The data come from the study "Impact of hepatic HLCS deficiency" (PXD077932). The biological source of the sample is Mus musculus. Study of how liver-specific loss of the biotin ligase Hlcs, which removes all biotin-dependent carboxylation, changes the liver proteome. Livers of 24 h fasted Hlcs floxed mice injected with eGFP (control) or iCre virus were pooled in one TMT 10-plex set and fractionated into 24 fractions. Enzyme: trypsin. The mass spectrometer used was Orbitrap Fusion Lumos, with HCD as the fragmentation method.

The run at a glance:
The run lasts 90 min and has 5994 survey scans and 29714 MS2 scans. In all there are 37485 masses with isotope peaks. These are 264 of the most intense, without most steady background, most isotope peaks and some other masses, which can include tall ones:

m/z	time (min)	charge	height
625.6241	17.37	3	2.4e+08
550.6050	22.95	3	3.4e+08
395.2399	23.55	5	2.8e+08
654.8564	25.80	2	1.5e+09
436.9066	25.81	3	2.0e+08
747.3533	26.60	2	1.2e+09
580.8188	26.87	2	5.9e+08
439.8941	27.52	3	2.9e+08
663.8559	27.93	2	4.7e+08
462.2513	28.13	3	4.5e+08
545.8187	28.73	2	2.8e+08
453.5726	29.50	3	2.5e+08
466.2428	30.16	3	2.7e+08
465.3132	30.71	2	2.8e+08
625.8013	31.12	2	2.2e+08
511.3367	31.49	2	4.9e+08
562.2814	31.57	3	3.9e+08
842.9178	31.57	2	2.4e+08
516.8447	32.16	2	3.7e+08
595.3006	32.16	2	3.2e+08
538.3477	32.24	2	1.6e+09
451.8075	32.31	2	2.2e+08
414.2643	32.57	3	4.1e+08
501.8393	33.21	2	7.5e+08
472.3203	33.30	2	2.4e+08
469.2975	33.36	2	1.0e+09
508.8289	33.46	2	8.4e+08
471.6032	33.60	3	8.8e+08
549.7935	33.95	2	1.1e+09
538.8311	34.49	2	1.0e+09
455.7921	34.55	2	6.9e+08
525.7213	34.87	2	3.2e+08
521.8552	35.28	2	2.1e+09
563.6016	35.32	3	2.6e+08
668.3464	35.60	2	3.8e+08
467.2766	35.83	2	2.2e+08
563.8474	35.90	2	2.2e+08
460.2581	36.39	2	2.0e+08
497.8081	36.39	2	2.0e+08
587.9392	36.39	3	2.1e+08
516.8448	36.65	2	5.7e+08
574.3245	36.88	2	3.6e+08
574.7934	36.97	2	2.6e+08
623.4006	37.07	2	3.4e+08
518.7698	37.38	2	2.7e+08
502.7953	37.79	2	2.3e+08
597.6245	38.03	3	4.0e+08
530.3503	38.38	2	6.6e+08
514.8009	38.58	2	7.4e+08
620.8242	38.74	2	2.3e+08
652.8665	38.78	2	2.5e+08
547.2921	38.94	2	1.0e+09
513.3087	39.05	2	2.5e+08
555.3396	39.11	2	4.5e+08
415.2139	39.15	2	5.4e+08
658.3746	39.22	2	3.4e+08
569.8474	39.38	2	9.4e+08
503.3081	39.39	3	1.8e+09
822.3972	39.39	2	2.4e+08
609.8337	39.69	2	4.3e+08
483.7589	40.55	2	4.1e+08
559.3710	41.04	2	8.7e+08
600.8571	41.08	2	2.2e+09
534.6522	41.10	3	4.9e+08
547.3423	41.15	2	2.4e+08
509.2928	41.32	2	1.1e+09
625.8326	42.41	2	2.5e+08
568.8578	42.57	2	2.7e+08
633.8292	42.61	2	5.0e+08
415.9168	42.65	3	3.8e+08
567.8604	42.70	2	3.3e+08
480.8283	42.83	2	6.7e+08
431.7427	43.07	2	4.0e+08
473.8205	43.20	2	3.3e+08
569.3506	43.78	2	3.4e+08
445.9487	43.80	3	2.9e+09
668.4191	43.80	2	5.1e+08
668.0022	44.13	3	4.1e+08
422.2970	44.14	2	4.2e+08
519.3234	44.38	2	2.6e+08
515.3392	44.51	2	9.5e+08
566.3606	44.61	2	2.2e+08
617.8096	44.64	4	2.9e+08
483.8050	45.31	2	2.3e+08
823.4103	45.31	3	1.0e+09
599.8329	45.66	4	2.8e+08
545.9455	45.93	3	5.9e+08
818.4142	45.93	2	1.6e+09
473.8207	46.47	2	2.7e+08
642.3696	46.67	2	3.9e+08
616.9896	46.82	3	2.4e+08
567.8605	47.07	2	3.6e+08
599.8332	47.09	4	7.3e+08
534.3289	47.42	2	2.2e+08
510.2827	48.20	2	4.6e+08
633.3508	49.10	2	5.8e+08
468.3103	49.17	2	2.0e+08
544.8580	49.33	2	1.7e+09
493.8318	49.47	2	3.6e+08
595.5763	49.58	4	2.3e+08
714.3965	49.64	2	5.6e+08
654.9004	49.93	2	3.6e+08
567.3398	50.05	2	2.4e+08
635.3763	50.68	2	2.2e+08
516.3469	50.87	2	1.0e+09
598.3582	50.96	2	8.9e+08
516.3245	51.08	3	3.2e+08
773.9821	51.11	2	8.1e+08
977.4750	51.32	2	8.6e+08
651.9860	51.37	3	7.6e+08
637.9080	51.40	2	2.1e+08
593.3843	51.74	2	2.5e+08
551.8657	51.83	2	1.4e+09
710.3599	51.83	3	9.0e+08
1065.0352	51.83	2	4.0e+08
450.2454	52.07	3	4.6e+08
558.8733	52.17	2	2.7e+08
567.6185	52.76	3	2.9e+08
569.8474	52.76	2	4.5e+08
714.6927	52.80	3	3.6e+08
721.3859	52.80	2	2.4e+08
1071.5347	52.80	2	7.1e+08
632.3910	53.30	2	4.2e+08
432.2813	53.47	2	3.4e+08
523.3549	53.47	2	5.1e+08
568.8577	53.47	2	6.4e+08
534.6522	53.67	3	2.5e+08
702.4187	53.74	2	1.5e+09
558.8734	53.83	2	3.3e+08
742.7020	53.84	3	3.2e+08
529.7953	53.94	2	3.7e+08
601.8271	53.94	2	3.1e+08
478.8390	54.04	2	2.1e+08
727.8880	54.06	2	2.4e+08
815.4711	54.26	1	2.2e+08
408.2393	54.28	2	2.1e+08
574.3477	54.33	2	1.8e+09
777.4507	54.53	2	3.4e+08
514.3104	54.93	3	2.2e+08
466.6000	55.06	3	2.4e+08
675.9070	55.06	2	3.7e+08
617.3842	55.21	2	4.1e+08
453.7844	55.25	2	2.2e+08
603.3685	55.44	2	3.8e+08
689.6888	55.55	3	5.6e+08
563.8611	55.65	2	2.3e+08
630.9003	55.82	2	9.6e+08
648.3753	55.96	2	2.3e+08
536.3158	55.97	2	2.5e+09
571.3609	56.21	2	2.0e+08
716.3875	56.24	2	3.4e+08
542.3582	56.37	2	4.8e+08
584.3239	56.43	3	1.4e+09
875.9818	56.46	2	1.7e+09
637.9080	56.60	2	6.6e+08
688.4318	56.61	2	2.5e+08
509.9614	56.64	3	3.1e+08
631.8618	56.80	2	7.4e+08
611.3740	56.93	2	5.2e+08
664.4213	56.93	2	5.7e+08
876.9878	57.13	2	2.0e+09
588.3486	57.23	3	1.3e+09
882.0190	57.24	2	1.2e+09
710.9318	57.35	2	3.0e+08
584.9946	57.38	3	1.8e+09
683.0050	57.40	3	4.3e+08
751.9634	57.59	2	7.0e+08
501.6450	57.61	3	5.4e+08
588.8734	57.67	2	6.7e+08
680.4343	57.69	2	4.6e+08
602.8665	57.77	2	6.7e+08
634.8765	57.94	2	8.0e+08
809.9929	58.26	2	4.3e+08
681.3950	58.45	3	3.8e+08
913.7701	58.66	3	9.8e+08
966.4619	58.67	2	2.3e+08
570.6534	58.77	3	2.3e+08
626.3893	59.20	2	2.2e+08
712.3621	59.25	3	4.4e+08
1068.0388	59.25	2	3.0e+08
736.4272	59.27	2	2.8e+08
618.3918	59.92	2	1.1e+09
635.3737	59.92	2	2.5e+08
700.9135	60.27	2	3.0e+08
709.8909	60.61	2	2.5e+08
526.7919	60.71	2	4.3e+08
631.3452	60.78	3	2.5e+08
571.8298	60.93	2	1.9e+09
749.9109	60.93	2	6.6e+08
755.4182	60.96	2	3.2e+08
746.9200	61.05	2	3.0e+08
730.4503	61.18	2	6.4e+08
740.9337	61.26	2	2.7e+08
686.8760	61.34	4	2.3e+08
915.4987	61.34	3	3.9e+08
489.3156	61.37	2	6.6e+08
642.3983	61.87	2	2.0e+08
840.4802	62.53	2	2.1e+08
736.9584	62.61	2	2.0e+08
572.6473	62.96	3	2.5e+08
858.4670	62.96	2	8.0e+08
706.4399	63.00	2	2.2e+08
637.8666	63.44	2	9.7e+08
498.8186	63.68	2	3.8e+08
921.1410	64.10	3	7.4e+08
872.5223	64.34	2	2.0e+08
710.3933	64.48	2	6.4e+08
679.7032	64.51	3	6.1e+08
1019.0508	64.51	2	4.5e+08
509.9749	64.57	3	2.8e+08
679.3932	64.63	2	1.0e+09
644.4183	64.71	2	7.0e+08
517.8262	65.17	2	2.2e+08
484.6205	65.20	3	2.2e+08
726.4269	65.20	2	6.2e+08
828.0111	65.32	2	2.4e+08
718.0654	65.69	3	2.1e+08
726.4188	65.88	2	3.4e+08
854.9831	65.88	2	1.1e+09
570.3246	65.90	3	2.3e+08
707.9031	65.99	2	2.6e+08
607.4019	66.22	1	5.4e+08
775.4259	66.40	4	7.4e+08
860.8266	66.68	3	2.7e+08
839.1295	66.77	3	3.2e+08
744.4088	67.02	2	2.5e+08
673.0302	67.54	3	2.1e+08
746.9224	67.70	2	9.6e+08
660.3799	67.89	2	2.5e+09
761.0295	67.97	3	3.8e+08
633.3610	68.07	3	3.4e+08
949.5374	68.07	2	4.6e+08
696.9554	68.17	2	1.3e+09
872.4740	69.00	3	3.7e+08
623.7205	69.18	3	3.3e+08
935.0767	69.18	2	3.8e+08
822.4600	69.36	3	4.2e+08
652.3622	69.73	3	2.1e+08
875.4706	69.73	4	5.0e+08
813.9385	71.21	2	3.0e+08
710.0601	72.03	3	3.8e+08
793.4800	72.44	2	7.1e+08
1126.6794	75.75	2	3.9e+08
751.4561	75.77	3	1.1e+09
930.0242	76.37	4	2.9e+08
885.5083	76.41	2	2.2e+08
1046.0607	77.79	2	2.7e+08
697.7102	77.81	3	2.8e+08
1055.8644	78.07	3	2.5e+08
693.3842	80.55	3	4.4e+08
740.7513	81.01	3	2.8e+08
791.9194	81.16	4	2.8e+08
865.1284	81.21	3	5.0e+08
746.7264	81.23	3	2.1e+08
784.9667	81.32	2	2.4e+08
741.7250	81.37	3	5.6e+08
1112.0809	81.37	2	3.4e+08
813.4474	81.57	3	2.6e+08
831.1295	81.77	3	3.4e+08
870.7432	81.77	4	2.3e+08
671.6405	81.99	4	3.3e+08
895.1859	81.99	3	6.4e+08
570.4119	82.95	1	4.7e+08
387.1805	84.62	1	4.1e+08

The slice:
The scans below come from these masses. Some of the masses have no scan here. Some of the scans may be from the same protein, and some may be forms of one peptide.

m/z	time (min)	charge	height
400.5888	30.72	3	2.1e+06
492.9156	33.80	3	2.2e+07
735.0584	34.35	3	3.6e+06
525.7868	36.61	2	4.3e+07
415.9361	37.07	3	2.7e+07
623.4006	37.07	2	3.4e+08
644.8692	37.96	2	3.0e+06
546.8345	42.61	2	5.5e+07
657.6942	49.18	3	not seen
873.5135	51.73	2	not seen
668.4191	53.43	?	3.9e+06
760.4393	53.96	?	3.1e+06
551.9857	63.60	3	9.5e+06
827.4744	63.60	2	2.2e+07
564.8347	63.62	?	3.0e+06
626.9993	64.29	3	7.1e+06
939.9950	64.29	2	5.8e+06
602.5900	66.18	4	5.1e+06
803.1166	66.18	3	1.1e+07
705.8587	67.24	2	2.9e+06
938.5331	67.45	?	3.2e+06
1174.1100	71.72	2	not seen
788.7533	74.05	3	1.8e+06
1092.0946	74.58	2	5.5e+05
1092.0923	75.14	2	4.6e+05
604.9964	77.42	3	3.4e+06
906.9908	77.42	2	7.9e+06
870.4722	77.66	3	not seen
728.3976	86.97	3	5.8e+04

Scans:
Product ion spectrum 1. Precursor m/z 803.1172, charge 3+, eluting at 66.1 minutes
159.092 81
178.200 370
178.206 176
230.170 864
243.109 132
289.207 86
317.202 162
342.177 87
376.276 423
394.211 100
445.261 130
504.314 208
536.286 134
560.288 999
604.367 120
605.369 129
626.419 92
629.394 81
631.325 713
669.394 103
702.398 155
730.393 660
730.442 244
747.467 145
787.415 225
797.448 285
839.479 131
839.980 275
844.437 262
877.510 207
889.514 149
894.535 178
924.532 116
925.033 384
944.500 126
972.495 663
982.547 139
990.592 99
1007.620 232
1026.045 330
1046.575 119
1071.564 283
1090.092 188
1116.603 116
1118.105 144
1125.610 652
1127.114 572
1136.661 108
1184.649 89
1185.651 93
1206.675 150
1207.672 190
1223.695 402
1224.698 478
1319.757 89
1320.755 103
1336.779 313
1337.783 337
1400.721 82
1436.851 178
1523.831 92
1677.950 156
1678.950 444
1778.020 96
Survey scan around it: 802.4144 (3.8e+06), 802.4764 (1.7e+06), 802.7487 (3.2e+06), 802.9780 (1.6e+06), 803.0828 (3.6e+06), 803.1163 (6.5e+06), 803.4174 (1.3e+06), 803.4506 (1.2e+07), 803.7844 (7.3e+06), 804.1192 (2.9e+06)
Likeliest peptide: [TMT6plex]-SQDAVGGQVLSELFTNRK[TMT6plex] (99%)
Source protein: Carboxylesterase 1D (Ces1d, Q8VCT4)
Explained peaks: 376.276 (y1), 747.467 (y4), 894.535 (y5), 1007.620 (y6), 504.314 (y6++), 1136.661 (y7), 1223.695 (y8), 1336.779 (y9), 1677.950 (y13), 839.479 (y13++), 924.532 (y15++), 317.202 (b1), 445.261 (b2), 560.288 (b3), 631.325 (b4), 730.393 (b5), 787.415 (b6), 844.437 (b7), 972.495 (b8), 1071.564 (b9), 1184.649 (b10), 1400.721 (b12), 629.394 (y3-NH3), 730.442 (y4-NH3), 877.510 (y5-NH3), 990.592 (y6-NH3), 1206.675 (y8-NH3), 1319.757 (y9-NH3), 289.207 (a1), 702.398 (a5), 944.500 (a8), 797.448 (p-NH3+++), 243.109 (internal GGQ), 342.177 (internal VGGQ), 230.170 (cleaved tag), 1185.651 (b10 iso1), 1207.672 (y8-NH3 iso1), 1224.698 (y8 iso1), 1320.755 (y9-NH3 iso1), 1337.783 (y9 iso1)

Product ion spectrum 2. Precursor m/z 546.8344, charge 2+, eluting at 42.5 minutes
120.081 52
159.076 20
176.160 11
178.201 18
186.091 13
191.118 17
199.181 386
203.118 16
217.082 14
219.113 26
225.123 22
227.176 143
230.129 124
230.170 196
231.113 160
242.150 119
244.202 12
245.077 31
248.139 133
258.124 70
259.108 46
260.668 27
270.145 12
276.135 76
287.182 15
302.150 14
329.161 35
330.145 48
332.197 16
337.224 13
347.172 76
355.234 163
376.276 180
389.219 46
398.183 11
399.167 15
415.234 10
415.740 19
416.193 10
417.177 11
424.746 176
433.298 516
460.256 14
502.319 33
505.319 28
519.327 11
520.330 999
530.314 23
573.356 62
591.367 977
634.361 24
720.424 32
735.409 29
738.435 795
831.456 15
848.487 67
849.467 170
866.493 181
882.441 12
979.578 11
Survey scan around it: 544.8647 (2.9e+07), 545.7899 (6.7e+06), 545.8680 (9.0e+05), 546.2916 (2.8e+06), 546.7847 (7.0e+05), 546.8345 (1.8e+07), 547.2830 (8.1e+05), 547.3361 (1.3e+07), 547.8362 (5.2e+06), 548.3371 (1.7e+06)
Likeliest peptide: IIQFASGK[TMT6plex] (99%)
Source protein: Ethanolamine-phosphate cytidylyltransferase (Pcyt2, Q922E4)
Explained peaks: 376.276 (y1), 433.298 (y2), 520.330 (y3), 591.367 (y4), 738.435 (y5), 866.493 (y6), 979.578 (y7), 227.176 (b2), 355.234 (b3), 502.319 (y3-H2O), 573.356 (y4-H2O), 287.182 (y4-H2O++), 720.424 (y5-H2O), 848.487 (y6-H2O), 849.467 (y6-NH3), 424.746 (y6-H2O++), 337.224 (b3-H2O), 199.181 (a2), 159.076 (internal AS), 191.118 (internal FA-CO), 219.113 (internal FA), 242.150 (internal IQ), 248.139 (internal QF-CO), 276.135 (internal QF), 347.172 (internal QFA), 389.219 (internal IQF), 460.256 (internal IQFA), 120.081 (F immonium), 230.170 (cleaved tag)

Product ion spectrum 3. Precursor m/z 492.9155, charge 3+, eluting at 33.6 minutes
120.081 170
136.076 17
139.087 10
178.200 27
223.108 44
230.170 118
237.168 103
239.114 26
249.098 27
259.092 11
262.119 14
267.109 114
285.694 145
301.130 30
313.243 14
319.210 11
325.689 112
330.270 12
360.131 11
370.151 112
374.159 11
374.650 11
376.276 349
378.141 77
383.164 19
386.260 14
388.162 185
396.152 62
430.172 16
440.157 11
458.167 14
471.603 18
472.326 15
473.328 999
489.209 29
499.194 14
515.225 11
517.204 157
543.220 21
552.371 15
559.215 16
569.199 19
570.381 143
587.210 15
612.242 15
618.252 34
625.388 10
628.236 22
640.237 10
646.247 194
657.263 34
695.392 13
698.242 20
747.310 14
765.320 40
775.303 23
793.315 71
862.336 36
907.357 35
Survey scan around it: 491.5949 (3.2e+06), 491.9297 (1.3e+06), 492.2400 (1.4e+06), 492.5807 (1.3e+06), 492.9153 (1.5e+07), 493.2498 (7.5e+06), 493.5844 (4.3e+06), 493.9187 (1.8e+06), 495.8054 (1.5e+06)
Likeliest peptide: SYHEEFNPPK[TMT6plex] (99%)
Source protein: Adenylate kinase 2, mitochondrial (Ak2, Q9WTP6)
Explained peaks: 376.276 (y1), 473.328 (y2), 237.168 (y2++), 570.381 (y3), 285.694 (y3++), 388.162 (b3), 517.204 (b4), 646.247 (b5), 793.315 (b6), 907.357 (b7), 552.371 (y3-H2O), 370.151 (b3-H2O), 499.194 (b4-H2O), 628.236 (b5-H2O), 775.303 (b6-H2O), 223.108 (a2), 489.209 (a4), 618.252 (a5), 765.320 (a6), 239.114 (internal HE-CO), 249.098 (internal HE-H2O), 259.092 (internal EE), 262.119 (internal FN), 267.109 (internal HE), 301.130 (internal YH), 378.141 (internal HEE-H2O), 396.152 (internal HEE), 430.172 (internal YHE), 543.220 (internal HEEF), 559.215 (internal YHEE), 120.081 (F immonium), 136.076 (Y immonium), 230.170 (cleaved tag)

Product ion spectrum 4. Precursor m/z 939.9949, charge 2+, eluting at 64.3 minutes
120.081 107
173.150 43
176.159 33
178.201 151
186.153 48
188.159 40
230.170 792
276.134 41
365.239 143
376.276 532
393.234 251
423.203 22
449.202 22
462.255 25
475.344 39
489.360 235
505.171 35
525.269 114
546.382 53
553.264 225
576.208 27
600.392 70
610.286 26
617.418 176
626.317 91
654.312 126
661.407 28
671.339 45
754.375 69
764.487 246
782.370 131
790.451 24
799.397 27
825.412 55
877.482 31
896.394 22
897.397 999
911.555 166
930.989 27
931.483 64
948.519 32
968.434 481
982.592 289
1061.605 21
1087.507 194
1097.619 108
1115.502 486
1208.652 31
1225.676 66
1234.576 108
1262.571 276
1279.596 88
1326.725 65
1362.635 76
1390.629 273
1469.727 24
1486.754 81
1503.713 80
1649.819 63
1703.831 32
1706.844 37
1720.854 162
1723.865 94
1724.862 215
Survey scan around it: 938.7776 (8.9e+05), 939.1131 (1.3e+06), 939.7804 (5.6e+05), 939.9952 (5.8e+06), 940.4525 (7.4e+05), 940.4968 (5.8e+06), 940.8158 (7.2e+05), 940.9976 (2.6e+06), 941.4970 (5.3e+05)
Likeliest peptide: [TMT6plex]-YC[Carbamidomethyl]TQDAFFQIK[TMT6plex] (99%)
Source protein: Delta(3,5)-Delta(2,4)-dienoyl-CoA isomerase, mitochondrial (Ech1, O35459)
Explained peaks: 376.276 (y1), 489.360 (y2), 617.418 (y3), 764.487 (y4), 911.555 (y5), 982.592 (y6), 1097.619 (y7), 1225.676 (y8), 1326.725 (y9), 1486.754 (y10), 393.234 (b1), 553.264 (b2), 654.312 (b3), 782.370 (b4), 897.397 (b5), 968.434 (b6), 1115.502 (b7), 1262.571 (b8), 1390.629 (b9), 1503.713 (b10), 600.392 (y3-NH3), 1208.652 (y8-NH3), 1469.727 (y10-NH3), 365.239 (a1), 525.269 (a2), 626.317 (a3), 754.375 (a4), 1087.507 (a7), 1234.576 (a8), 1362.635 (a9), 930.989 (p-H2O++), 931.483 (p-NH3++), 276.134 (internal FQ), 423.203 (internal FFQ), 505.171 (internal C[Carbamidomethyl]TQD), 120.081 (F immonium), 230.170 (cleaved tag)

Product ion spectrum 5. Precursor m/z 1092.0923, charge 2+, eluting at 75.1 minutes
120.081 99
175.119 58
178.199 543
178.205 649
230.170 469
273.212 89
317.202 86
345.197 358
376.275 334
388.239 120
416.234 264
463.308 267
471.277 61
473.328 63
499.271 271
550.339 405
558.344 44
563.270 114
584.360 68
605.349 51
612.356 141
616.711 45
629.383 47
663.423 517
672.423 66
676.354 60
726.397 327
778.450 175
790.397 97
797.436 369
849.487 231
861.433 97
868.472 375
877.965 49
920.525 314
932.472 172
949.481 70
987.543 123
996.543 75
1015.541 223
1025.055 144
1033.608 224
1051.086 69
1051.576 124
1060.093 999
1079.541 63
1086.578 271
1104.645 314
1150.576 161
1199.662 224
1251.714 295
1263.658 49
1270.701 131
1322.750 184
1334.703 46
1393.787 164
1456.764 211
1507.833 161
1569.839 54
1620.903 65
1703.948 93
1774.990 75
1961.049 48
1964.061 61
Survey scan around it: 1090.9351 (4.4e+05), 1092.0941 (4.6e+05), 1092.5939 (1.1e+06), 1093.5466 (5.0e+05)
Likeliest peptide: [TMT6plex]-DAM[Oxidation]LNAAFALAADISSK[TMT6plex] (99%)
Source protein: Delta(3,5)-Delta(2,4)-dienoyl-CoA isomerase, mitochondrial (Ech1, O35459)
Explained peaks: 376.275 (y1), 463.308 (y2), 550.339 (y3), 663.423 (y4), 778.450 (y5), 849.487 (y6), 920.525 (y7), 1033.608 (y8), 1104.645 (y9), 1251.714 (y10), 1322.750 (y11), 1393.787 (y12), 1507.833 (y13), 1620.903 (y14), 345.197 (b1), 416.234 (b2), 563.270 (b3), 676.354 (b4), 790.397 (b5), 861.433 (b6), 932.472 (b7), 1079.541 (b8), 1150.576 (b9), 1263.658 (b10), 1334.703 (b11), 1703.948 (y15-CH4SO), 1774.990 (y16-CH4SO), 499.271 (b3-CH4SO), 612.356 (b4-CH4SO), 726.397 (b5-CH4SO), 797.436 (b6-CH4SO), 868.472 (b7-CH4SO), 1015.541 (b8-CH4SO), 1086.578 (b9-CH4SO), 1199.662 (b10-CH4SO), 1270.701 (b11-CH4SO), 1456.764 (b13-CH4SO), 1569.839 (b14-CH4SO), 317.202 (a1), 388.239 (a2), 1060.093 (p-CH4SO++), 120.081 (F immonium), 230.170 (cleaved tag)

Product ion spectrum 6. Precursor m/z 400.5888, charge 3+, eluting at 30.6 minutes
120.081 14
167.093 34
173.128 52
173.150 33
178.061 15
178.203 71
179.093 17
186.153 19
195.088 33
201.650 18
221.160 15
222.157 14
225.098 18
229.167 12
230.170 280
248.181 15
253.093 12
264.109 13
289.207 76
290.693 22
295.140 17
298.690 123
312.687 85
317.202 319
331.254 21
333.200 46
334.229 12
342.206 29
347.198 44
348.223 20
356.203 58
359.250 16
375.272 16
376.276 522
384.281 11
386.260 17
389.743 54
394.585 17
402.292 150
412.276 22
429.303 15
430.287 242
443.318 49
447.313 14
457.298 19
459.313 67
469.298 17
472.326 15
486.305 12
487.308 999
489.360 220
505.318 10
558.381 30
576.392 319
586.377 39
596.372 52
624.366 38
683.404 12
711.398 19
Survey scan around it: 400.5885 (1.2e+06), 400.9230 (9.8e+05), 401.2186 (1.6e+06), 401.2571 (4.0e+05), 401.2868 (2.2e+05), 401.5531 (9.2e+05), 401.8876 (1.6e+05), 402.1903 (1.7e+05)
Likeliest peptide: [TMT6plex]-SIGHSIK[TMT6plex] (99%)
Source protein: Endothelial cell-selective adhesion molecule (Esam, Q925F2)
Explained peaks: 376.276 (y1), 489.360 (y2), 576.392 (y3), 317.202 (b1), 430.287 (b2), 487.308 (b3), 624.366 (b4), 312.687 (b4++), 711.398 (b5), 356.203 (b5++), 359.250 (y1-NH3), 558.381 (y3-H2O), 348.223 (y4-H2O++), 412.276 (b2-H2O), 469.298 (b3-H2O), 347.198 (b5-H2O++), 289.207 (a1), 402.292 (a2), 459.313 (a3), 596.372 (a4), 683.404 (a5), 394.585 (p-H2O+++), 167.093 (internal GH-CO), 195.088 (internal GH), 225.098 (internal HS), 230.170 (cleaved tag)

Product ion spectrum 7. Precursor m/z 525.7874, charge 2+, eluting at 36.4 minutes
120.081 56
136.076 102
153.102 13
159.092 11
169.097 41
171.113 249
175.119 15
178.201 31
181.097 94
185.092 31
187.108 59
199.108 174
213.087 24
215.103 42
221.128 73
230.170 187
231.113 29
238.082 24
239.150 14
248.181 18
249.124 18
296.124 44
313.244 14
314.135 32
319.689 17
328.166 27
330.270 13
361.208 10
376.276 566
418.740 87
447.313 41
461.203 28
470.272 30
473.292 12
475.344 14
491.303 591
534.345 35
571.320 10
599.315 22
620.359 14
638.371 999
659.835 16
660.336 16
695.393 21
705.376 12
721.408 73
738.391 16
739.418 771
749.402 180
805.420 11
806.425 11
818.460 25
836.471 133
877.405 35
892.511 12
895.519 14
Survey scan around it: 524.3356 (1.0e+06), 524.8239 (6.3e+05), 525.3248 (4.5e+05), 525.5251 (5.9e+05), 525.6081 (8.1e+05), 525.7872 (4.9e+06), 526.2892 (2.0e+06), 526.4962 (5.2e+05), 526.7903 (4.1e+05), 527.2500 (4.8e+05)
Likeliest peptide: [Acetyl]-GVDFDVK[TMT6plex] (70%)
Source protein: Peregrin (Brpf1, B2RRD7), if the peptide is right
Explained peaks: 376.276 (y1), 475.344 (y2), 199.108 (b2), 314.135 (b3), 461.203 (b4), 181.097 (b2-H2O), 296.124 (b3-H2O), 171.113 (a2), 120.081 (F immonium), 230.170 (cleaved tag)

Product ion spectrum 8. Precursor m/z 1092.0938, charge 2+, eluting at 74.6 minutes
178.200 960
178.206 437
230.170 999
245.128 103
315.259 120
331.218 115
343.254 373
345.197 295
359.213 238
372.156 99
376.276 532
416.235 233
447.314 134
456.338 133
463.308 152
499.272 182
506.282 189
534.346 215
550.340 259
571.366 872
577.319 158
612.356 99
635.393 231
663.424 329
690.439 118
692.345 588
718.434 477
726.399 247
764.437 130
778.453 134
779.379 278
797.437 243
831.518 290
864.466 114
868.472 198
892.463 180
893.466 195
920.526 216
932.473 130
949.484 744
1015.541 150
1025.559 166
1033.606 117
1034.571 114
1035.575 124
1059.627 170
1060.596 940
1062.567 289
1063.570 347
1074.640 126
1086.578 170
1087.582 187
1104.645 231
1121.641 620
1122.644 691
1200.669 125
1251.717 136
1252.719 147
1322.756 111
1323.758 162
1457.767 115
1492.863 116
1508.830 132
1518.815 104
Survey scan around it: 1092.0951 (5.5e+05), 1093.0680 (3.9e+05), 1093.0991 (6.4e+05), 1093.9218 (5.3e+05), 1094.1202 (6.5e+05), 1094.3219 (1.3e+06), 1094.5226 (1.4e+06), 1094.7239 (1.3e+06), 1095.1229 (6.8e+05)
The same precursor as scan 5. The peaks in common include scan 5's y3, y4, y5, y7, y8, y9, y10 and y11.
Likeliest peptide: [TMT6plex]-DAM[Oxidation]LNAAFALAADISSK[TMT6plex] (99%)
Source protein: Delta(3,5)-Delta(2,4)-dienoyl-CoA isomerase, mitochondrial (Ech1, O35459)
Explained peaks: 376.276 (y1), 463.308 (y2), 550.340 (y3), 663.424 (y4), 778.453 (y5), 920.526 (y7), 1033.606 (y8), 1104.645 (y9), 1251.717 (y10), 1322.756 (y11), 345.197 (b1), 416.235 (b2), 932.473 (b7), 499.272 (b3-CH4SO), 612.356 (b4-CH4SO), 726.399 (b5-CH4SO), 797.437 (b6-CH4SO), 868.472 (b7-CH4SO), 1015.541 (b8-CH4SO), 1086.578 (b9-CH4SO), 230.170 (cleaved tag), 1087.582 (b9-CH4SO iso1), 1252.719 (y10 iso1), 1323.758 (y11 iso1)
Another precursor seems to contribute: [TMT6plex]-EFADSLGIPFLETSAK[TMT6plex], charge 2, m/z 1092.10; its peaks: 447.314 (y2), 506.282 (b2), 534.346 (y3), 577.319 (b3), 635.393 (y4), 692.345 (b4), 764.437 (y5), 779.379 (b5), 892.463 (b6), 949.484 (b7), 1062.567 (b8), 1121.641 (y8)

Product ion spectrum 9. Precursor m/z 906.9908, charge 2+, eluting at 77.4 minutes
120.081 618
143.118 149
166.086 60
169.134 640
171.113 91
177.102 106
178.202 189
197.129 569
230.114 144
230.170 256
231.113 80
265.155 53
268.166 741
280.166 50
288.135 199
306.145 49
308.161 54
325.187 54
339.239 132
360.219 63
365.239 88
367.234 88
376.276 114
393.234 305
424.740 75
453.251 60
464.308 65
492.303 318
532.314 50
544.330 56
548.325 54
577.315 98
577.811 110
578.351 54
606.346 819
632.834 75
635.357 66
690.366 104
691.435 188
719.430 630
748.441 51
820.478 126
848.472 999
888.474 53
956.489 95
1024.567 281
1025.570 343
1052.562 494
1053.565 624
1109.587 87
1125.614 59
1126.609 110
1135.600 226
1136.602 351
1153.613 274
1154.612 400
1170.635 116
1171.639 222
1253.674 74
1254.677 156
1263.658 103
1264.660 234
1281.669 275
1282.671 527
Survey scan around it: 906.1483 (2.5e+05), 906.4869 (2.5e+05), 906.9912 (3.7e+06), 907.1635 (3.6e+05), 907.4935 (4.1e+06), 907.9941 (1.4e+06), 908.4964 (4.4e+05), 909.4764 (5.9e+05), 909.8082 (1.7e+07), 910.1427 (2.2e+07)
Likeliest peptide: [TMT6plex]-YVNLEGFTQPVAVF (99%)
Source protein: Carboxylesterase 1D (Ces1d, Q8VCT4)
Explained peaks: 166.086 (y1), 265.155 (y2), 532.314 (y5), 393.234 (b1), 492.303 (b2), 606.346 (b3), 719.430 (b4), 848.472 (b5), 1052.562 (b7), 1153.613 (b8), 1281.669 (b9), 888.474 (b6-NH3), 1135.600 (b8-H2O), 1263.658 (b9-H2O), 365.239 (a1), 464.308 (a2), 578.351 (a3), 691.435 (a4), 820.478 (a5), 1024.567 (a7), 1125.614 (a8), 1253.674 (a9), 143.118 (internal VA-CO), 169.134 (internal PV-CO), 171.113 (internal VA), 197.129 (internal PV), 230.114 (internal TQ), 268.166 (internal PVA), 288.135 (internal GFT-H2O), 306.145 (internal GFT), 325.187 (internal QPV), 367.234 (internal PVAV), 120.081 (F immonium), 230.170 (cleaved tag), 1025.570 (a7 iso1), 1053.565 (b7 iso1)

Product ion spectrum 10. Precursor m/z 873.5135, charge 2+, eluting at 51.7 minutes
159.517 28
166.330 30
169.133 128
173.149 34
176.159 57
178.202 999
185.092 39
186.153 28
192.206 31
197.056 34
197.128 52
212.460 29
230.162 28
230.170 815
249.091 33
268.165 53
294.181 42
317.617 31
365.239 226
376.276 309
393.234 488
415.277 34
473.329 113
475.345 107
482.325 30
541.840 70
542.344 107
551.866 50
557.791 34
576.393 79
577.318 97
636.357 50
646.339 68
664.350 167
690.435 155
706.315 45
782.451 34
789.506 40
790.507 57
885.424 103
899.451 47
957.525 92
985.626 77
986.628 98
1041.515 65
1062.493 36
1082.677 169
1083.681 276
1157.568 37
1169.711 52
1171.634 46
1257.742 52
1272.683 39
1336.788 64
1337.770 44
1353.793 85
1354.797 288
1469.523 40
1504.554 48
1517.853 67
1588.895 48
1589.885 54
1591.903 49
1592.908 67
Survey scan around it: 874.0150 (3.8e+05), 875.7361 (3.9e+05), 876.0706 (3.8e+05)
Likeliest peptide: [TMT6plex]-YPSSPPVVNTVK[TMT6plex] (99%)
Source protein: Carboxylesterase 1D (Ces1d, Q8VCT4)
Explained peaks: 376.276 (y1), 475.345 (y2), 576.393 (y3), 690.435 (y4), 789.506 (y5), 985.626 (y7), 1082.677 (y8), 541.840 (y8++), 1169.711 (y9), 1353.793 (y11), 393.234 (b1), 577.318 (b3), 664.350 (b4), 957.525 (b7), 646.339 (b4-H2O), 365.239 (a1), 636.357 (a4), 294.181 (internal PPV), 230.170 (cleaved tag)

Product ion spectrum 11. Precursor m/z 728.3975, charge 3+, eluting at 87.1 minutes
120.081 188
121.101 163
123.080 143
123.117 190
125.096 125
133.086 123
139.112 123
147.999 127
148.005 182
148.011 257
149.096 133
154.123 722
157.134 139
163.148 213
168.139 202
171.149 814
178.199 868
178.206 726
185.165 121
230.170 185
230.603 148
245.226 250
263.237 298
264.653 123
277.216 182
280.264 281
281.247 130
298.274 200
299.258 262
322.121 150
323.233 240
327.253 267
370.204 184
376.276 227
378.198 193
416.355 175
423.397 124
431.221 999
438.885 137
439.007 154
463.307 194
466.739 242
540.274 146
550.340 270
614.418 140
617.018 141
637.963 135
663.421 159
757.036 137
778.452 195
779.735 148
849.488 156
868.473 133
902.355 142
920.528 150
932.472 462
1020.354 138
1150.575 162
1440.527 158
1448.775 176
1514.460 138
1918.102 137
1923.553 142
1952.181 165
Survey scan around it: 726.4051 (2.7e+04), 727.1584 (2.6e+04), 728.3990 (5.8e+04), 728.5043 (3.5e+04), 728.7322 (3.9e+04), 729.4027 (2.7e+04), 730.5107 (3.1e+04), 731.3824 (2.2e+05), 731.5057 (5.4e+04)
Same neutral mass as scan 5, in a different charge state, but 12 min later. Recurring here: that scan's b9, y1, y2, y3, y4, y5, y6 and y7.
Likeliest peptide: [TMT6plex]-DAM[Oxidation]LNAAFALAADISSK[TMT6plex] (90%)
Source protein: Delta(3,5)-Delta(2,4)-dienoyl-CoA isomerase, mitochondrial (Ech1, O35459)
Explained peaks: 376.276 (y1), 463.307 (y2), 550.340 (y3), 663.421 (y4), 778.452 (y5), 849.488 (y6), 920.528 (y7), 932.472 (b7), 1150.575 (b9), 868.473 (b7-CH4SO), 120.081 (F immonium), 230.170 (cleaved tag)

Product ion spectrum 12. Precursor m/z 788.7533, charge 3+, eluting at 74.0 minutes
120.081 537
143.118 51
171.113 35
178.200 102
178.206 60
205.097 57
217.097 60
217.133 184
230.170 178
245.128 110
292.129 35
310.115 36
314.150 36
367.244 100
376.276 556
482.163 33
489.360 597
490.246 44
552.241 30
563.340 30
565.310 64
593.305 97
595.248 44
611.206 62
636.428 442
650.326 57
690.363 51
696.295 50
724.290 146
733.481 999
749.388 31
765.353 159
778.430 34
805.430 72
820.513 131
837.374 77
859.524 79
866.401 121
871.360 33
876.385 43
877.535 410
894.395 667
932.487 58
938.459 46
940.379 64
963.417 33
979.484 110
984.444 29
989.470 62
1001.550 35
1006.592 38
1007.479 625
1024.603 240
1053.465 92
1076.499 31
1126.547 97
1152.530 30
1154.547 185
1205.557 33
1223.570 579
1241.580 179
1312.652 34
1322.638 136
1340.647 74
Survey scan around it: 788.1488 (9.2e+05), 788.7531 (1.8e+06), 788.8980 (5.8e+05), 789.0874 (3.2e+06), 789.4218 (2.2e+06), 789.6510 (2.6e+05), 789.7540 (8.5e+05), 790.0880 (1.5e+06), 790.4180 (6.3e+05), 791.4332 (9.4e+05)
Likeliest peptide: AVIGDHGDEIFSVFGSPFLK[TMT6plex] (99%)
Source protein: Carboxylesterase 1D (Ces1d, Q8VCT4)
Explained peaks: 376.276 (y1), 489.360 (y2), 636.428 (y3), 733.481 (y4), 367.244 (y4++), 820.513 (y5), 877.535 (y6), 1024.603 (y7), 171.113 (b2), 593.305 (b6), 650.326 (b7), 765.353 (b8), 894.395 (b9), 1007.479 (b10), 1154.547 (b11), 1241.580 (b12), 1340.647 (b13), 859.524 (y6-H2O), 1006.592 (y7-H2O), 876.385 (b9-H2O), 989.470 (b10-H2O), 1223.570 (b12-H2O), 1322.638 (b13-H2O), 143.118 (a2), 565.310 (a6), 866.401 (a9), 979.484 (a10), 1126.547 (a11), 1312.652 (a13), 205.097 (internal FG), 217.133 (internal PF-CO), 245.128 (internal PF), 292.129 (internal FGS), 310.115 (internal GDH), 120.081 (F immonium), 230.170 (cleaved tag)

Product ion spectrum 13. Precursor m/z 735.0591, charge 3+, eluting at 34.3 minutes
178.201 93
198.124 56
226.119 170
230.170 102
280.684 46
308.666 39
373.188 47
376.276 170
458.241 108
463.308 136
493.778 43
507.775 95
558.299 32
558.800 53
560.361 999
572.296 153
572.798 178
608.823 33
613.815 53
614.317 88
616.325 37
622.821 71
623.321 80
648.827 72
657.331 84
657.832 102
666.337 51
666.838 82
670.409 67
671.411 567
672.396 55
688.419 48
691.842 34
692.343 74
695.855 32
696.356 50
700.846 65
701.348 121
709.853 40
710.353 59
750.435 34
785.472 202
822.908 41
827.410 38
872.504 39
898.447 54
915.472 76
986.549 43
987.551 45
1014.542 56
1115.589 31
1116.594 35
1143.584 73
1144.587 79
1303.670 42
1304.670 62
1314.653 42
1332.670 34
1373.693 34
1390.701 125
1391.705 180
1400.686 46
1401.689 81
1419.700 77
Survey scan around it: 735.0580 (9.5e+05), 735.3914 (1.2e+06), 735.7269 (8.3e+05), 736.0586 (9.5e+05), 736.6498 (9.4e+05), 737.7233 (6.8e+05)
Likeliest peptide: [TMT6plex]-DRDEVAVETSSPQPSK[TMT6plex] (99%)
Source protein: CBP80/20-dependent translation initiation factor (Ctif, Q6PEE2)
Explained peaks: 376.276 (y1), 463.308 (y2), 560.361 (y3), 280.684 (y3++), 688.419 (y4), 785.472 (y5), 872.504 (y6), 616.325 (b3), 308.666 (b3++), 373.188 (b4++), 915.472 (b6), 458.241 (b6++), 1014.542 (b7), 507.775 (b7++), 1143.584 (b8), 572.296 (b8++), 622.821 (b9++), 666.337 (b10++), 709.853 (b11++), 670.409 (y4-H2O), 827.410 (b5-NH3), 898.447 (b6-NH3), 613.815 (b9-H2O++), 657.331 (b10-H2O++), 1400.686 (b11-H2O), 700.846 (b11-H2O++), 986.549 (a7), 1115.589 (a8), 198.124 (internal PQ-CO), 226.119 (internal PQ), 230.170 (cleaved tag), 572.798 (b8++ iso1), 623.321 (b9++ iso1), 657.832 (b10-H2O++ iso1), 666.838 (b10++ iso1), 710.353 (b11++ iso1), 987.551 (a7 iso1), 1116.594 (a8 iso1), 1144.587 (b8 iso1)

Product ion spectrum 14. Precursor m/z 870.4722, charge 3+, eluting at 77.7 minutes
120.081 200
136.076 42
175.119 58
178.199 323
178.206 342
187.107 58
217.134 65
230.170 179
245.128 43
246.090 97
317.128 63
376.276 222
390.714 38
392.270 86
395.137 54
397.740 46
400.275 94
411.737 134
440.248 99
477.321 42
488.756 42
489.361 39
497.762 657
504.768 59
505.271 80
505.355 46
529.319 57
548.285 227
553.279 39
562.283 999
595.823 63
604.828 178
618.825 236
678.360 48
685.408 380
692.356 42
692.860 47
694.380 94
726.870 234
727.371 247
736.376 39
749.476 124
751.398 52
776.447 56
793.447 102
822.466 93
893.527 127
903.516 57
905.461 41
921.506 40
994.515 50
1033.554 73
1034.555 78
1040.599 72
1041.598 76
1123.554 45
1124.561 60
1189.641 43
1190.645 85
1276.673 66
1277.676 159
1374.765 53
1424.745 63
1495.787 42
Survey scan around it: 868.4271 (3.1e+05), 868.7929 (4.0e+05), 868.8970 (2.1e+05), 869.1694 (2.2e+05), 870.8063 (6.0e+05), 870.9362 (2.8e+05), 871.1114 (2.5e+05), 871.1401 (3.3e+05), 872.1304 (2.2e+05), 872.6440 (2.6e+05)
Likeliest peptide: [TMT6plex]-AVIGDHGDEIFSVFGSP[Oxidation]FLK[TMT6plex] (65%)
Source protein: Carboxylesterase 1D (Ces1d, Q8VCT4), if the peptide is right
Explained peaks: 376.276 (y1), 489.361 (y2), 749.476 (y4), 893.527 (y6), 1040.599 (y7), 400.275 (b2), 685.408 (b5), 822.466 (b6), 411.737 (b6++), 440.248 (b7++), 994.515 (b8), 497.762 (b8++), 1123.554 (b9), 562.283 (b9++), 618.825 (b10++), 692.356 (b11++), 488.756 (b8-H2O++), 553.279 (b9-H2O++), 726.870 (b12-H2O++), 187.107 (internal SV), 120.081 (F immonium), 230.170 (cleaved tag), 692.860 (b11++ iso1), 727.371 (b12-H2O++ iso1), 1041.598 (y7 iso1), 1124.561 (b9 iso1)

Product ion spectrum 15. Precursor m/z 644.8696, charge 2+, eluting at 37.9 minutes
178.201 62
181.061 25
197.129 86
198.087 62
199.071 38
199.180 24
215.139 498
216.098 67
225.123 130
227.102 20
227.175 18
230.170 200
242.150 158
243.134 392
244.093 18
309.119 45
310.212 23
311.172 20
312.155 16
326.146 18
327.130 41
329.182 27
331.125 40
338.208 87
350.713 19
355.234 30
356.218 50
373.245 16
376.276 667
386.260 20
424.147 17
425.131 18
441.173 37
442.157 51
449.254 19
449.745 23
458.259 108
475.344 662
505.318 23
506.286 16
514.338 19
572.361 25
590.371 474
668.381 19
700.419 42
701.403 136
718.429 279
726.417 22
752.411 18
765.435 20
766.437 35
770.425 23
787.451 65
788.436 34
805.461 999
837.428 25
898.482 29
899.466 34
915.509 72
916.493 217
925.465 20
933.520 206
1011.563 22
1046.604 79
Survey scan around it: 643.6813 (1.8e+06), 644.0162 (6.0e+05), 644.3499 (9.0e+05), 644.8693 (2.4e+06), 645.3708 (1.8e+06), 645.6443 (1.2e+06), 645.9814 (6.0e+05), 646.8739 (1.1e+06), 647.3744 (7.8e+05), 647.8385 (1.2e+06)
Likeliest peptide: ELLQSQDVK[TMT6plex] (99%)
Source protein: CBP80/20-dependent translation initiation factor (Ctif, Q6PEE2)
Explained peaks: 376.276 (y1), 475.344 (y2), 590.371 (y3), 718.429 (y4), 805.461 (y5), 933.520 (y6), 1046.604 (y7), 243.134 (b2), 356.218 (b3), 572.361 (y3-H2O), 700.419 (y4-H2O), 701.403 (y4-NH3), 350.713 (y4-H2O++), 787.451 (y5-H2O), 788.436 (y5-NH3), 915.509 (y6-H2O), 916.493 (y6-NH3), 458.259 (y6-H2O++), 225.123 (b2-H2O), 338.208 (b3-H2O), 215.139 (a2), 198.087 (internal QS-H2O), 199.180 (internal LL-CO), 216.098 (internal QS), 227.175 (internal LL), 242.150 (internal LQ), 244.093 (internal QD), 311.172 (internal LQS-H2O), 329.182 (internal LQS), 331.125 (internal SQD), 355.234 (internal LLQ), 230.170 (cleaved tag)

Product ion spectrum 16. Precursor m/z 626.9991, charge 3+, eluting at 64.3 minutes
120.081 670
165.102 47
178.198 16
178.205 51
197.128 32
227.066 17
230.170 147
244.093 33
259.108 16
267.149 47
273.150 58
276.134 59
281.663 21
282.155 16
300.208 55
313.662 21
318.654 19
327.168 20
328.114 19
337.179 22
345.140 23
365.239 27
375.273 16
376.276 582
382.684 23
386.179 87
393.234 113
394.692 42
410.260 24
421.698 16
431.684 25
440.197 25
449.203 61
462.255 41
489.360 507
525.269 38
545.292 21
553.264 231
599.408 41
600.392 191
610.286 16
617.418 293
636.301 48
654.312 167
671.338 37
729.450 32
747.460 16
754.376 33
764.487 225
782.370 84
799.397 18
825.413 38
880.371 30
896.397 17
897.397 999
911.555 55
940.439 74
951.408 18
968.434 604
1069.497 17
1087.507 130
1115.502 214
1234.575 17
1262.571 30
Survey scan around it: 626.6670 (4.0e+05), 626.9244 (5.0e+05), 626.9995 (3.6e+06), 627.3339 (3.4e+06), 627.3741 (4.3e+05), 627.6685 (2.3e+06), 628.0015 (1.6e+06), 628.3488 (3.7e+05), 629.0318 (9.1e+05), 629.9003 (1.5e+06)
Same neutral mass as scan 4, in a different charge state and at about the same time. Recurring here: that scan's b6, b7, b8, y1, y2, y3, y4 and y5.
Likeliest peptide: [TMT6plex]-YC[Carbamidomethyl]TQDAFFQIK[TMT6plex] (99%)
Source protein: Delta(3,5)-Delta(2,4)-dienoyl-CoA isomerase, mitochondrial (Ech1, O35459)
Explained peaks: 376.276 (y1), 489.360 (y2), 617.418 (y3), 764.487 (y4), 911.555 (y5), 393.234 (b1), 553.264 (b2), 654.312 (b3), 782.370 (b4), 897.397 (b5), 968.434 (b6), 1115.502 (b7), 1262.571 (b8), 599.408 (y3-H2O), 600.392 (y3-NH3), 747.460 (y4-NH3), 636.301 (b3-H2O), 880.371 (b5-NH3), 951.408 (b6-NH3), 365.239 (a1), 525.269 (a2), 754.376 (a4), 940.439 (a6), 1087.507 (a7), 1234.575 (a8), 244.093 (internal QD), 276.134 (internal FQ), 345.140 (internal TQD), 120.081 (F immonium), 230.170 (cleaved tag)

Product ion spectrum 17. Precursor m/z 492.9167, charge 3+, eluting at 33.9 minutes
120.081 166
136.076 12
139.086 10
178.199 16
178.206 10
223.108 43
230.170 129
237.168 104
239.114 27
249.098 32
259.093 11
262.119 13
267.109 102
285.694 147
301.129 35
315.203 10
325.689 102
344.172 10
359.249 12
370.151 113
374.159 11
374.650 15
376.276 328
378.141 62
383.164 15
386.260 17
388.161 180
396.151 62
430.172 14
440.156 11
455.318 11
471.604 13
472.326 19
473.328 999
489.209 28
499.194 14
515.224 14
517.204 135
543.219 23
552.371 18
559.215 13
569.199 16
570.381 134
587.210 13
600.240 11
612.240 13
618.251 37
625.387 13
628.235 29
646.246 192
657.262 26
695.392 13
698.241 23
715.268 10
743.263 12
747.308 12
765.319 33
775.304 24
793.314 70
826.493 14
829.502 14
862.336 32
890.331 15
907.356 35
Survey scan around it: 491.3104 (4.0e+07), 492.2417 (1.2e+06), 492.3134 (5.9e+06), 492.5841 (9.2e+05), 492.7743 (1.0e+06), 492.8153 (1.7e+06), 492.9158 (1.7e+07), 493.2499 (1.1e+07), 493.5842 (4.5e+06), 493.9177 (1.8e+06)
The same precursor as scan 3 and at about the same time. The peaks in common include that scan's b5, b6, b7, y1, y2, y2++, y3 and y3++.
Likeliest peptide: SYHEEFNPPK[TMT6plex] (99%)
Source protein: Adenylate kinase 2, mitochondrial (Ak2, Q9WTP6)
Explained peaks: 376.276 (y1), 473.328 (y2), 237.168 (y2++), 570.381 (y3), 285.694 (y3++), 388.161 (b3), 517.204 (b4), 646.246 (b5), 793.314 (b6), 907.356 (b7), 359.249 (y1-NH3), 455.318 (y2-H2O), 552.371 (y3-H2O), 370.151 (b3-H2O), 499.194 (b4-H2O), 628.235 (b5-H2O), 775.304 (b6-H2O), 890.331 (b7-NH3), 223.108 (a2), 489.209 (a4), 618.251 (a5), 765.319 (a6), 239.114 (internal HE-CO), 249.098 (internal HE-H2O), 259.093 (internal EE), 262.119 (internal FN), 267.109 (internal HE), 301.129 (internal YH), 378.141 (internal HEE-H2O), 396.151 (internal HEE), 430.172 (internal YHE), 543.219 (internal HEEF), 559.215 (internal YHEE), 120.081 (F immonium), 136.076 (Y immonium), 230.170 (cleaved tag)

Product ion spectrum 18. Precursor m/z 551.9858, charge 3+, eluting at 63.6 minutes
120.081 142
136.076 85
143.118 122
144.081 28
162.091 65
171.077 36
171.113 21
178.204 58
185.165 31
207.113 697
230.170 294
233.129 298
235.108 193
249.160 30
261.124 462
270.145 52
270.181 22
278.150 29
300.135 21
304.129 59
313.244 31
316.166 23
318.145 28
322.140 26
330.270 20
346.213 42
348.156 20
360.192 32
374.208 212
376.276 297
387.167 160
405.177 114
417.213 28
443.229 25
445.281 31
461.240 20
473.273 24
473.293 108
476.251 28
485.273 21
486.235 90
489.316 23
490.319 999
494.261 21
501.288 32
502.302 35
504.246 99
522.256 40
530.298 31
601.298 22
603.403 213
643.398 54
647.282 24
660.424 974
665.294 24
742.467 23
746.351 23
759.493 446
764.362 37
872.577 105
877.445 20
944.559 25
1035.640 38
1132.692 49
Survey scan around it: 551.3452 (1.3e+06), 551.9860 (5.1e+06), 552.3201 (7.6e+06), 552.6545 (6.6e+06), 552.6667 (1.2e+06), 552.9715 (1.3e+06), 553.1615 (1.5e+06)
Likeliest peptide: SFSTVPYIVGINK[TMT6plex] (99%)
Source protein: Carboxylesterase 1D (Ces1d, Q8VCT4)
Explained peaks: 376.276 (y1), 490.319 (y2), 603.403 (y3), 660.424 (y4), 759.493 (y5), 872.577 (y6), 1035.640 (y7), 1132.692 (y8), 235.108 (b2), 322.140 (b3), 522.256 (b5), 473.293 (y2-NH3), 643.398 (y4-NH3), 742.467 (y5-NH3), 304.129 (b3-H2O), 405.177 (b4-H2O), 504.246 (b5-H2O), 601.298 (b6-H2O), 764.362 (b7-H2O), 877.445 (b8-H2O), 207.113 (a2), 494.261 (a5), 143.118 (internal GI-CO), 171.113 (internal GI), 233.129 (internal PY-CO), 261.124 (internal PY), 270.181 (internal IVG), 360.192 (internal VPY), 374.208 (internal PYI), 461.240 (internal TVPY), 473.273 (internal VPYI), 530.298 (internal PYIVG), 120.081 (F immonium), 136.076 (Y immonium), 230.170 (cleaved tag)

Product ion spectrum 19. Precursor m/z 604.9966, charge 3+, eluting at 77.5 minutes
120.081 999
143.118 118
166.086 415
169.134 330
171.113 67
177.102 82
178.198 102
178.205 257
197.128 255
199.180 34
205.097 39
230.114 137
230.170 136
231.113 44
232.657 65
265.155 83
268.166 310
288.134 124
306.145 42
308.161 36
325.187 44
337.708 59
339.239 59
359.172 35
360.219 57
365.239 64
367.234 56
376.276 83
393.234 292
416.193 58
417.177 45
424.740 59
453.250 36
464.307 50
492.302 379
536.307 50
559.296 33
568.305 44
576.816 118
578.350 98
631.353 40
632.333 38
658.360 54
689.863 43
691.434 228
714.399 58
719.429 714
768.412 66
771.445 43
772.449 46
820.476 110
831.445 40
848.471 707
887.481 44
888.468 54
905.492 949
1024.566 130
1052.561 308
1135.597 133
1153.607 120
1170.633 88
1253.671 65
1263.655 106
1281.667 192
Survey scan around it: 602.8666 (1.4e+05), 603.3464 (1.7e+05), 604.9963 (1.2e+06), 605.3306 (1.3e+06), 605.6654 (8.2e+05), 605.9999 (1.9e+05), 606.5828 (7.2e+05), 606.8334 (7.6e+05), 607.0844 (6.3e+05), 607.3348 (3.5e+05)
Same neutral mass as scan 9, at another charge and at about the same time. Recurring here: scan 9's b2, b4, b5, b7, b8, b9, y1 and y2.
Likeliest peptide: [TMT6plex]-YVNLEGFTQPVAVF (99%)
Source protein: Carboxylesterase 1D (Ces1d, Q8VCT4)
Explained peaks: 166.086 (y1), 265.155 (y2), 393.234 (b1), 492.302 (b2), 719.429 (b4), 848.471 (b5), 905.492 (b6), 1052.561 (b7), 1153.607 (b8), 1281.667 (b9), 831.445 (b5-NH3), 887.481 (b6-H2O), 888.468 (b6-NH3), 1135.597 (b8-H2O), 1263.655 (b9-H2O), 365.239 (a1), 464.307 (a2), 578.350 (a3), 691.434 (a4), 820.476 (a5), 1024.566 (a7), 1253.671 (a9), 143.118 (internal VA-CO), 169.134 (internal PV-CO), 171.113 (internal VA), 177.102 (internal GF-CO), 197.128 (internal PV), 205.097 (internal GF), 230.114 (internal TQ), 268.166 (internal PVA), 288.134 (internal GFT-H2O), 306.145 (internal GFT), 325.187 (internal QPV), 367.234 (internal PVAV), 120.081 (F immonium), 230.170 (cleaved tag)

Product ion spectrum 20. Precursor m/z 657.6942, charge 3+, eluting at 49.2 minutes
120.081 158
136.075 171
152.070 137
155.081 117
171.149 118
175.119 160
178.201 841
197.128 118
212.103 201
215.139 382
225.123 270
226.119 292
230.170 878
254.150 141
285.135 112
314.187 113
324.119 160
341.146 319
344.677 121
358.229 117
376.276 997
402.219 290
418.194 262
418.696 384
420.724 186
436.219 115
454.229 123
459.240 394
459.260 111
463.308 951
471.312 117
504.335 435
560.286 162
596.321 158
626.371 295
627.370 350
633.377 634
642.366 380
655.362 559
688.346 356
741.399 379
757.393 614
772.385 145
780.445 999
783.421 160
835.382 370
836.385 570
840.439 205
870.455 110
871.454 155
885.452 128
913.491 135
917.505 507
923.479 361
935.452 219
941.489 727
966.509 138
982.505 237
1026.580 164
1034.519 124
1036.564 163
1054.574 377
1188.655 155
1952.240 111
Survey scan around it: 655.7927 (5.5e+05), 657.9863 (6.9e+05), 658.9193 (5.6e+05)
Likeliest peptide: [TMT6plex]-GDGPVQGTIHFEQK[TMT6plex] (99%)
Source protein: Superoxide dismutase [Cu-Zn] (Sod1, P08228)
Explained peaks: 376.276 (y1), 504.335 (y2), 633.377 (y3), 780.445 (y4), 917.505 (y5), 459.260 (y5++), 1188.655 (y8), 402.219 (b2), 459.240 (b3), 655.362 (b5), 783.421 (b6), 840.439 (b7), 941.489 (b8), 1054.574 (b9), 596.321 (b10++), 923.479 (b8-H2O), 1036.564 (b9-H2O), 627.370 (a5), 913.491 (a8), 1026.580 (a9), 254.150 (internal GPV), 120.081 (F immonium), 230.170 (cleaved tag)

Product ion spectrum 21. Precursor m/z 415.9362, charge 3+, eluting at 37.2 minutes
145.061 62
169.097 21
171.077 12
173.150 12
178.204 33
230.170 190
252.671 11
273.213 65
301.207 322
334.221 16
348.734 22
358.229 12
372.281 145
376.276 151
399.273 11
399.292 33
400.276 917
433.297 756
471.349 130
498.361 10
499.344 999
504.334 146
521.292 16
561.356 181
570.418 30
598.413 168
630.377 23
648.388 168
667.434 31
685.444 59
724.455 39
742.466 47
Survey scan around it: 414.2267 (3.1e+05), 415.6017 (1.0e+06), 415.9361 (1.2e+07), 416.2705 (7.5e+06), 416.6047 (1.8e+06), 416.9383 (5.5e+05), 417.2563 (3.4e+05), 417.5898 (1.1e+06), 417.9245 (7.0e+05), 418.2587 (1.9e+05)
Likeliest peptide: [TMT6plex]-AVVVSGAGK[TMT6plex] (99%)
Source protein: Delta(3,5)-Delta(2,4)-dienoyl-CoA isomerase, mitochondrial (Ech1, O35459)
Explained peaks: 376.276 (y1), 433.297 (y2), 504.334 (y3), 252.671 (y3++), 561.356 (y4), 648.388 (y5), 301.207 (b1), 400.276 (b2), 499.344 (b3), 598.413 (b4), 685.444 (b5), 742.466 (b6), 630.377 (y5-H2O), 667.434 (b5-H2O), 724.455 (b6-H2O), 273.213 (a1), 372.281 (a2), 471.349 (a3), 570.418 (a4), 145.061 (internal SG), 230.170 (cleaved tag)

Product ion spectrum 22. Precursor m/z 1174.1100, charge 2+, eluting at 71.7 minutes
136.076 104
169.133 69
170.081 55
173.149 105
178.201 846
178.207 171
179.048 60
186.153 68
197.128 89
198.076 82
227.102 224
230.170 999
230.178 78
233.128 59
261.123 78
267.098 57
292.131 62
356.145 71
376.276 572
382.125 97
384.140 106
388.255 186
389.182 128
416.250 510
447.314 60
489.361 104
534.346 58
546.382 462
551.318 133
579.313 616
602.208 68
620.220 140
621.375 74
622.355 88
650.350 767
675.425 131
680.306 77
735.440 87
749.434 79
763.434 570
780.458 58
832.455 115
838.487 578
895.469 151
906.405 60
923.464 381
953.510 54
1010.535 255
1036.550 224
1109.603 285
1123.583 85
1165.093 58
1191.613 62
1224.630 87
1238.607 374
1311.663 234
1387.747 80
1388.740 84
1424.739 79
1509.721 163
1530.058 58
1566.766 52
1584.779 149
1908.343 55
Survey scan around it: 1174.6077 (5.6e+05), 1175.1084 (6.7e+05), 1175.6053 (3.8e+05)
Likeliest peptide: [TMT6plex]-WYAIC[Carbamidomethyl]ISDVGDYEGIK[TMT6plex] (99%)
Source protein: Regulator of microtubule dynamics protein 1 (Rmdn1, Q9DCV4)
Explained peaks: 376.276 (y1), 489.361 (y2), 546.382 (y3), 675.425 (y4), 838.487 (y5), 953.510 (y6), 1010.535 (y7), 1109.603 (y8), 1224.630 (y9), 1311.663 (y10), 1424.739 (y11), 1584.779 (y12), 416.250 (b1), 579.313 (b2), 650.350 (b3), 763.434 (b4), 923.464 (b5), 1036.550 (b6), 1123.583 (b7), 1238.607 (b8), 1509.721 (b11), 1566.766 (y12-H2O), 388.255 (a1), 551.318 (a2), 622.355 (a3), 735.440 (a4), 895.469 (a5), 1165.093 (p-H2O++), 136.076 (Y immonium), 230.170 (cleaved tag)

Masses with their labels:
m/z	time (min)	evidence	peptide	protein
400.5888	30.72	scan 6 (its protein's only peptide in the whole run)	[TMT6plex]-SIGHSIK[TMT6plex]	Esam (rests on one peptide)
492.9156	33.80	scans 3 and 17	SYHEEFNPPK[TMT6plex]	Ak2
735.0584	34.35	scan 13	[TMT6plex]-DRDEVAVETSSPQPSK[TMT6plex]	Ctif
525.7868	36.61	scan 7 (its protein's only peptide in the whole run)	[Acetyl]-GVDFDVK[TMT6plex] (uncertain)	Brpf1, if the peptide is right (rests on one peptide)
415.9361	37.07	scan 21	[TMT6plex]-AVVVSGAGK[TMT6plex]	Ech1
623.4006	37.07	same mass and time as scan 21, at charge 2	[TMT6plex]-AVVVSGAGK[TMT6plex]	Ech1
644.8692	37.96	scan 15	ELLQSQDVK[TMT6plex]	Ctif
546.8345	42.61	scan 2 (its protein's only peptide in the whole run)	IIQFASGK[TMT6plex]	Pcyt2 (rests on one peptide)
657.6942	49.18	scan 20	[TMT6plex]-GDGPVQGTIHFEQK[TMT6plex]	Sod1
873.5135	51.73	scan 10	[TMT6plex]-YPSSPPVVNTVK[TMT6plex]	Ces1d
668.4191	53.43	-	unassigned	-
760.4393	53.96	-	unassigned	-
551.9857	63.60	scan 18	SFSTVPYIVGINK[TMT6plex]	Ces1d
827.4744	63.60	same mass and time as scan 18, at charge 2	SFSTVPYIVGINK[TMT6plex]	Ces1d
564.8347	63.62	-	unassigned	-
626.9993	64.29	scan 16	[TMT6plex]-YC[Carbamidomethyl]TQDAFFQIK[TMT6plex]	Ech1
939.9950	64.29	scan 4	[TMT6plex]-YC[Carbamidomethyl]TQDAFFQIK[TMT6plex]	Ech1
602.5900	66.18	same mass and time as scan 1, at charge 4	[TMT6plex]-SQDAVGGQVLSELFTNRK[TMT6plex]	Ces1d
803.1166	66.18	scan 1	[TMT6plex]-SQDAVGGQVLSELFTNRK[TMT6plex]	Ces1d
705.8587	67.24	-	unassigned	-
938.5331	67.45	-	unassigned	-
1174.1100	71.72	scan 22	[TMT6plex]-WYAIC[Carbamidomethyl]ISDVGDYEGIK[TMT6plex]	Rmdn1
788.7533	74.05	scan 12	AVIGDHGDEIFSVFGSPFLK[TMT6plex]	Ces1d
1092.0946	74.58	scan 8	[TMT6plex]-DAM[Oxidation]LNAAFALAADISSK[TMT6plex]	Ech1
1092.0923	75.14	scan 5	[TMT6plex]-DAM[Oxidation]LNAAFALAADISSK[TMT6plex]	Ech1
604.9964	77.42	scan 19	[TMT6plex]-YVNLEGFTQPVAVF	Ces1d
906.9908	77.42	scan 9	[TMT6plex]-YVNLEGFTQPVAVF	Ces1d
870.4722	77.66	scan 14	[TMT6plex]-AVIGDHGDEIFSVFGSP[Oxidation]FLK[TMT6plex] (uncertain)	Ces1d, if the peptide is right
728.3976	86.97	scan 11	[TMT6plex]-DAM[Oxidation]LNAAFALAADISSK[TMT6plex]	Ech1

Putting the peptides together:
- Scans 1, 9, 10, 12, 18 and 19: 5 peptides of Carboxylesterase 1D (Ces1d, Q8VCT4). These scans cover residues 19-30, 37-50, 88-105, 339-351 and 461-480 of its 565 residues. Scan 14 may belong here too.
- Scans 4, 5, 8, 11, 16 and 21: 3 peptides of Delta(3,5)-Delta(2,4)-dienoyl-CoA isomerase, mitochondrial (Ech1, O35459). These scans cover residues 103-111, 185-195 and 250-266 of its 327 residues.
- Scans 13 and 15: 2 peptides of CBP80/20-dependent translation initiation factor (Ctif, Q6PEE2). These scans cover residues 358-373 and 511-519 of its 600 residues.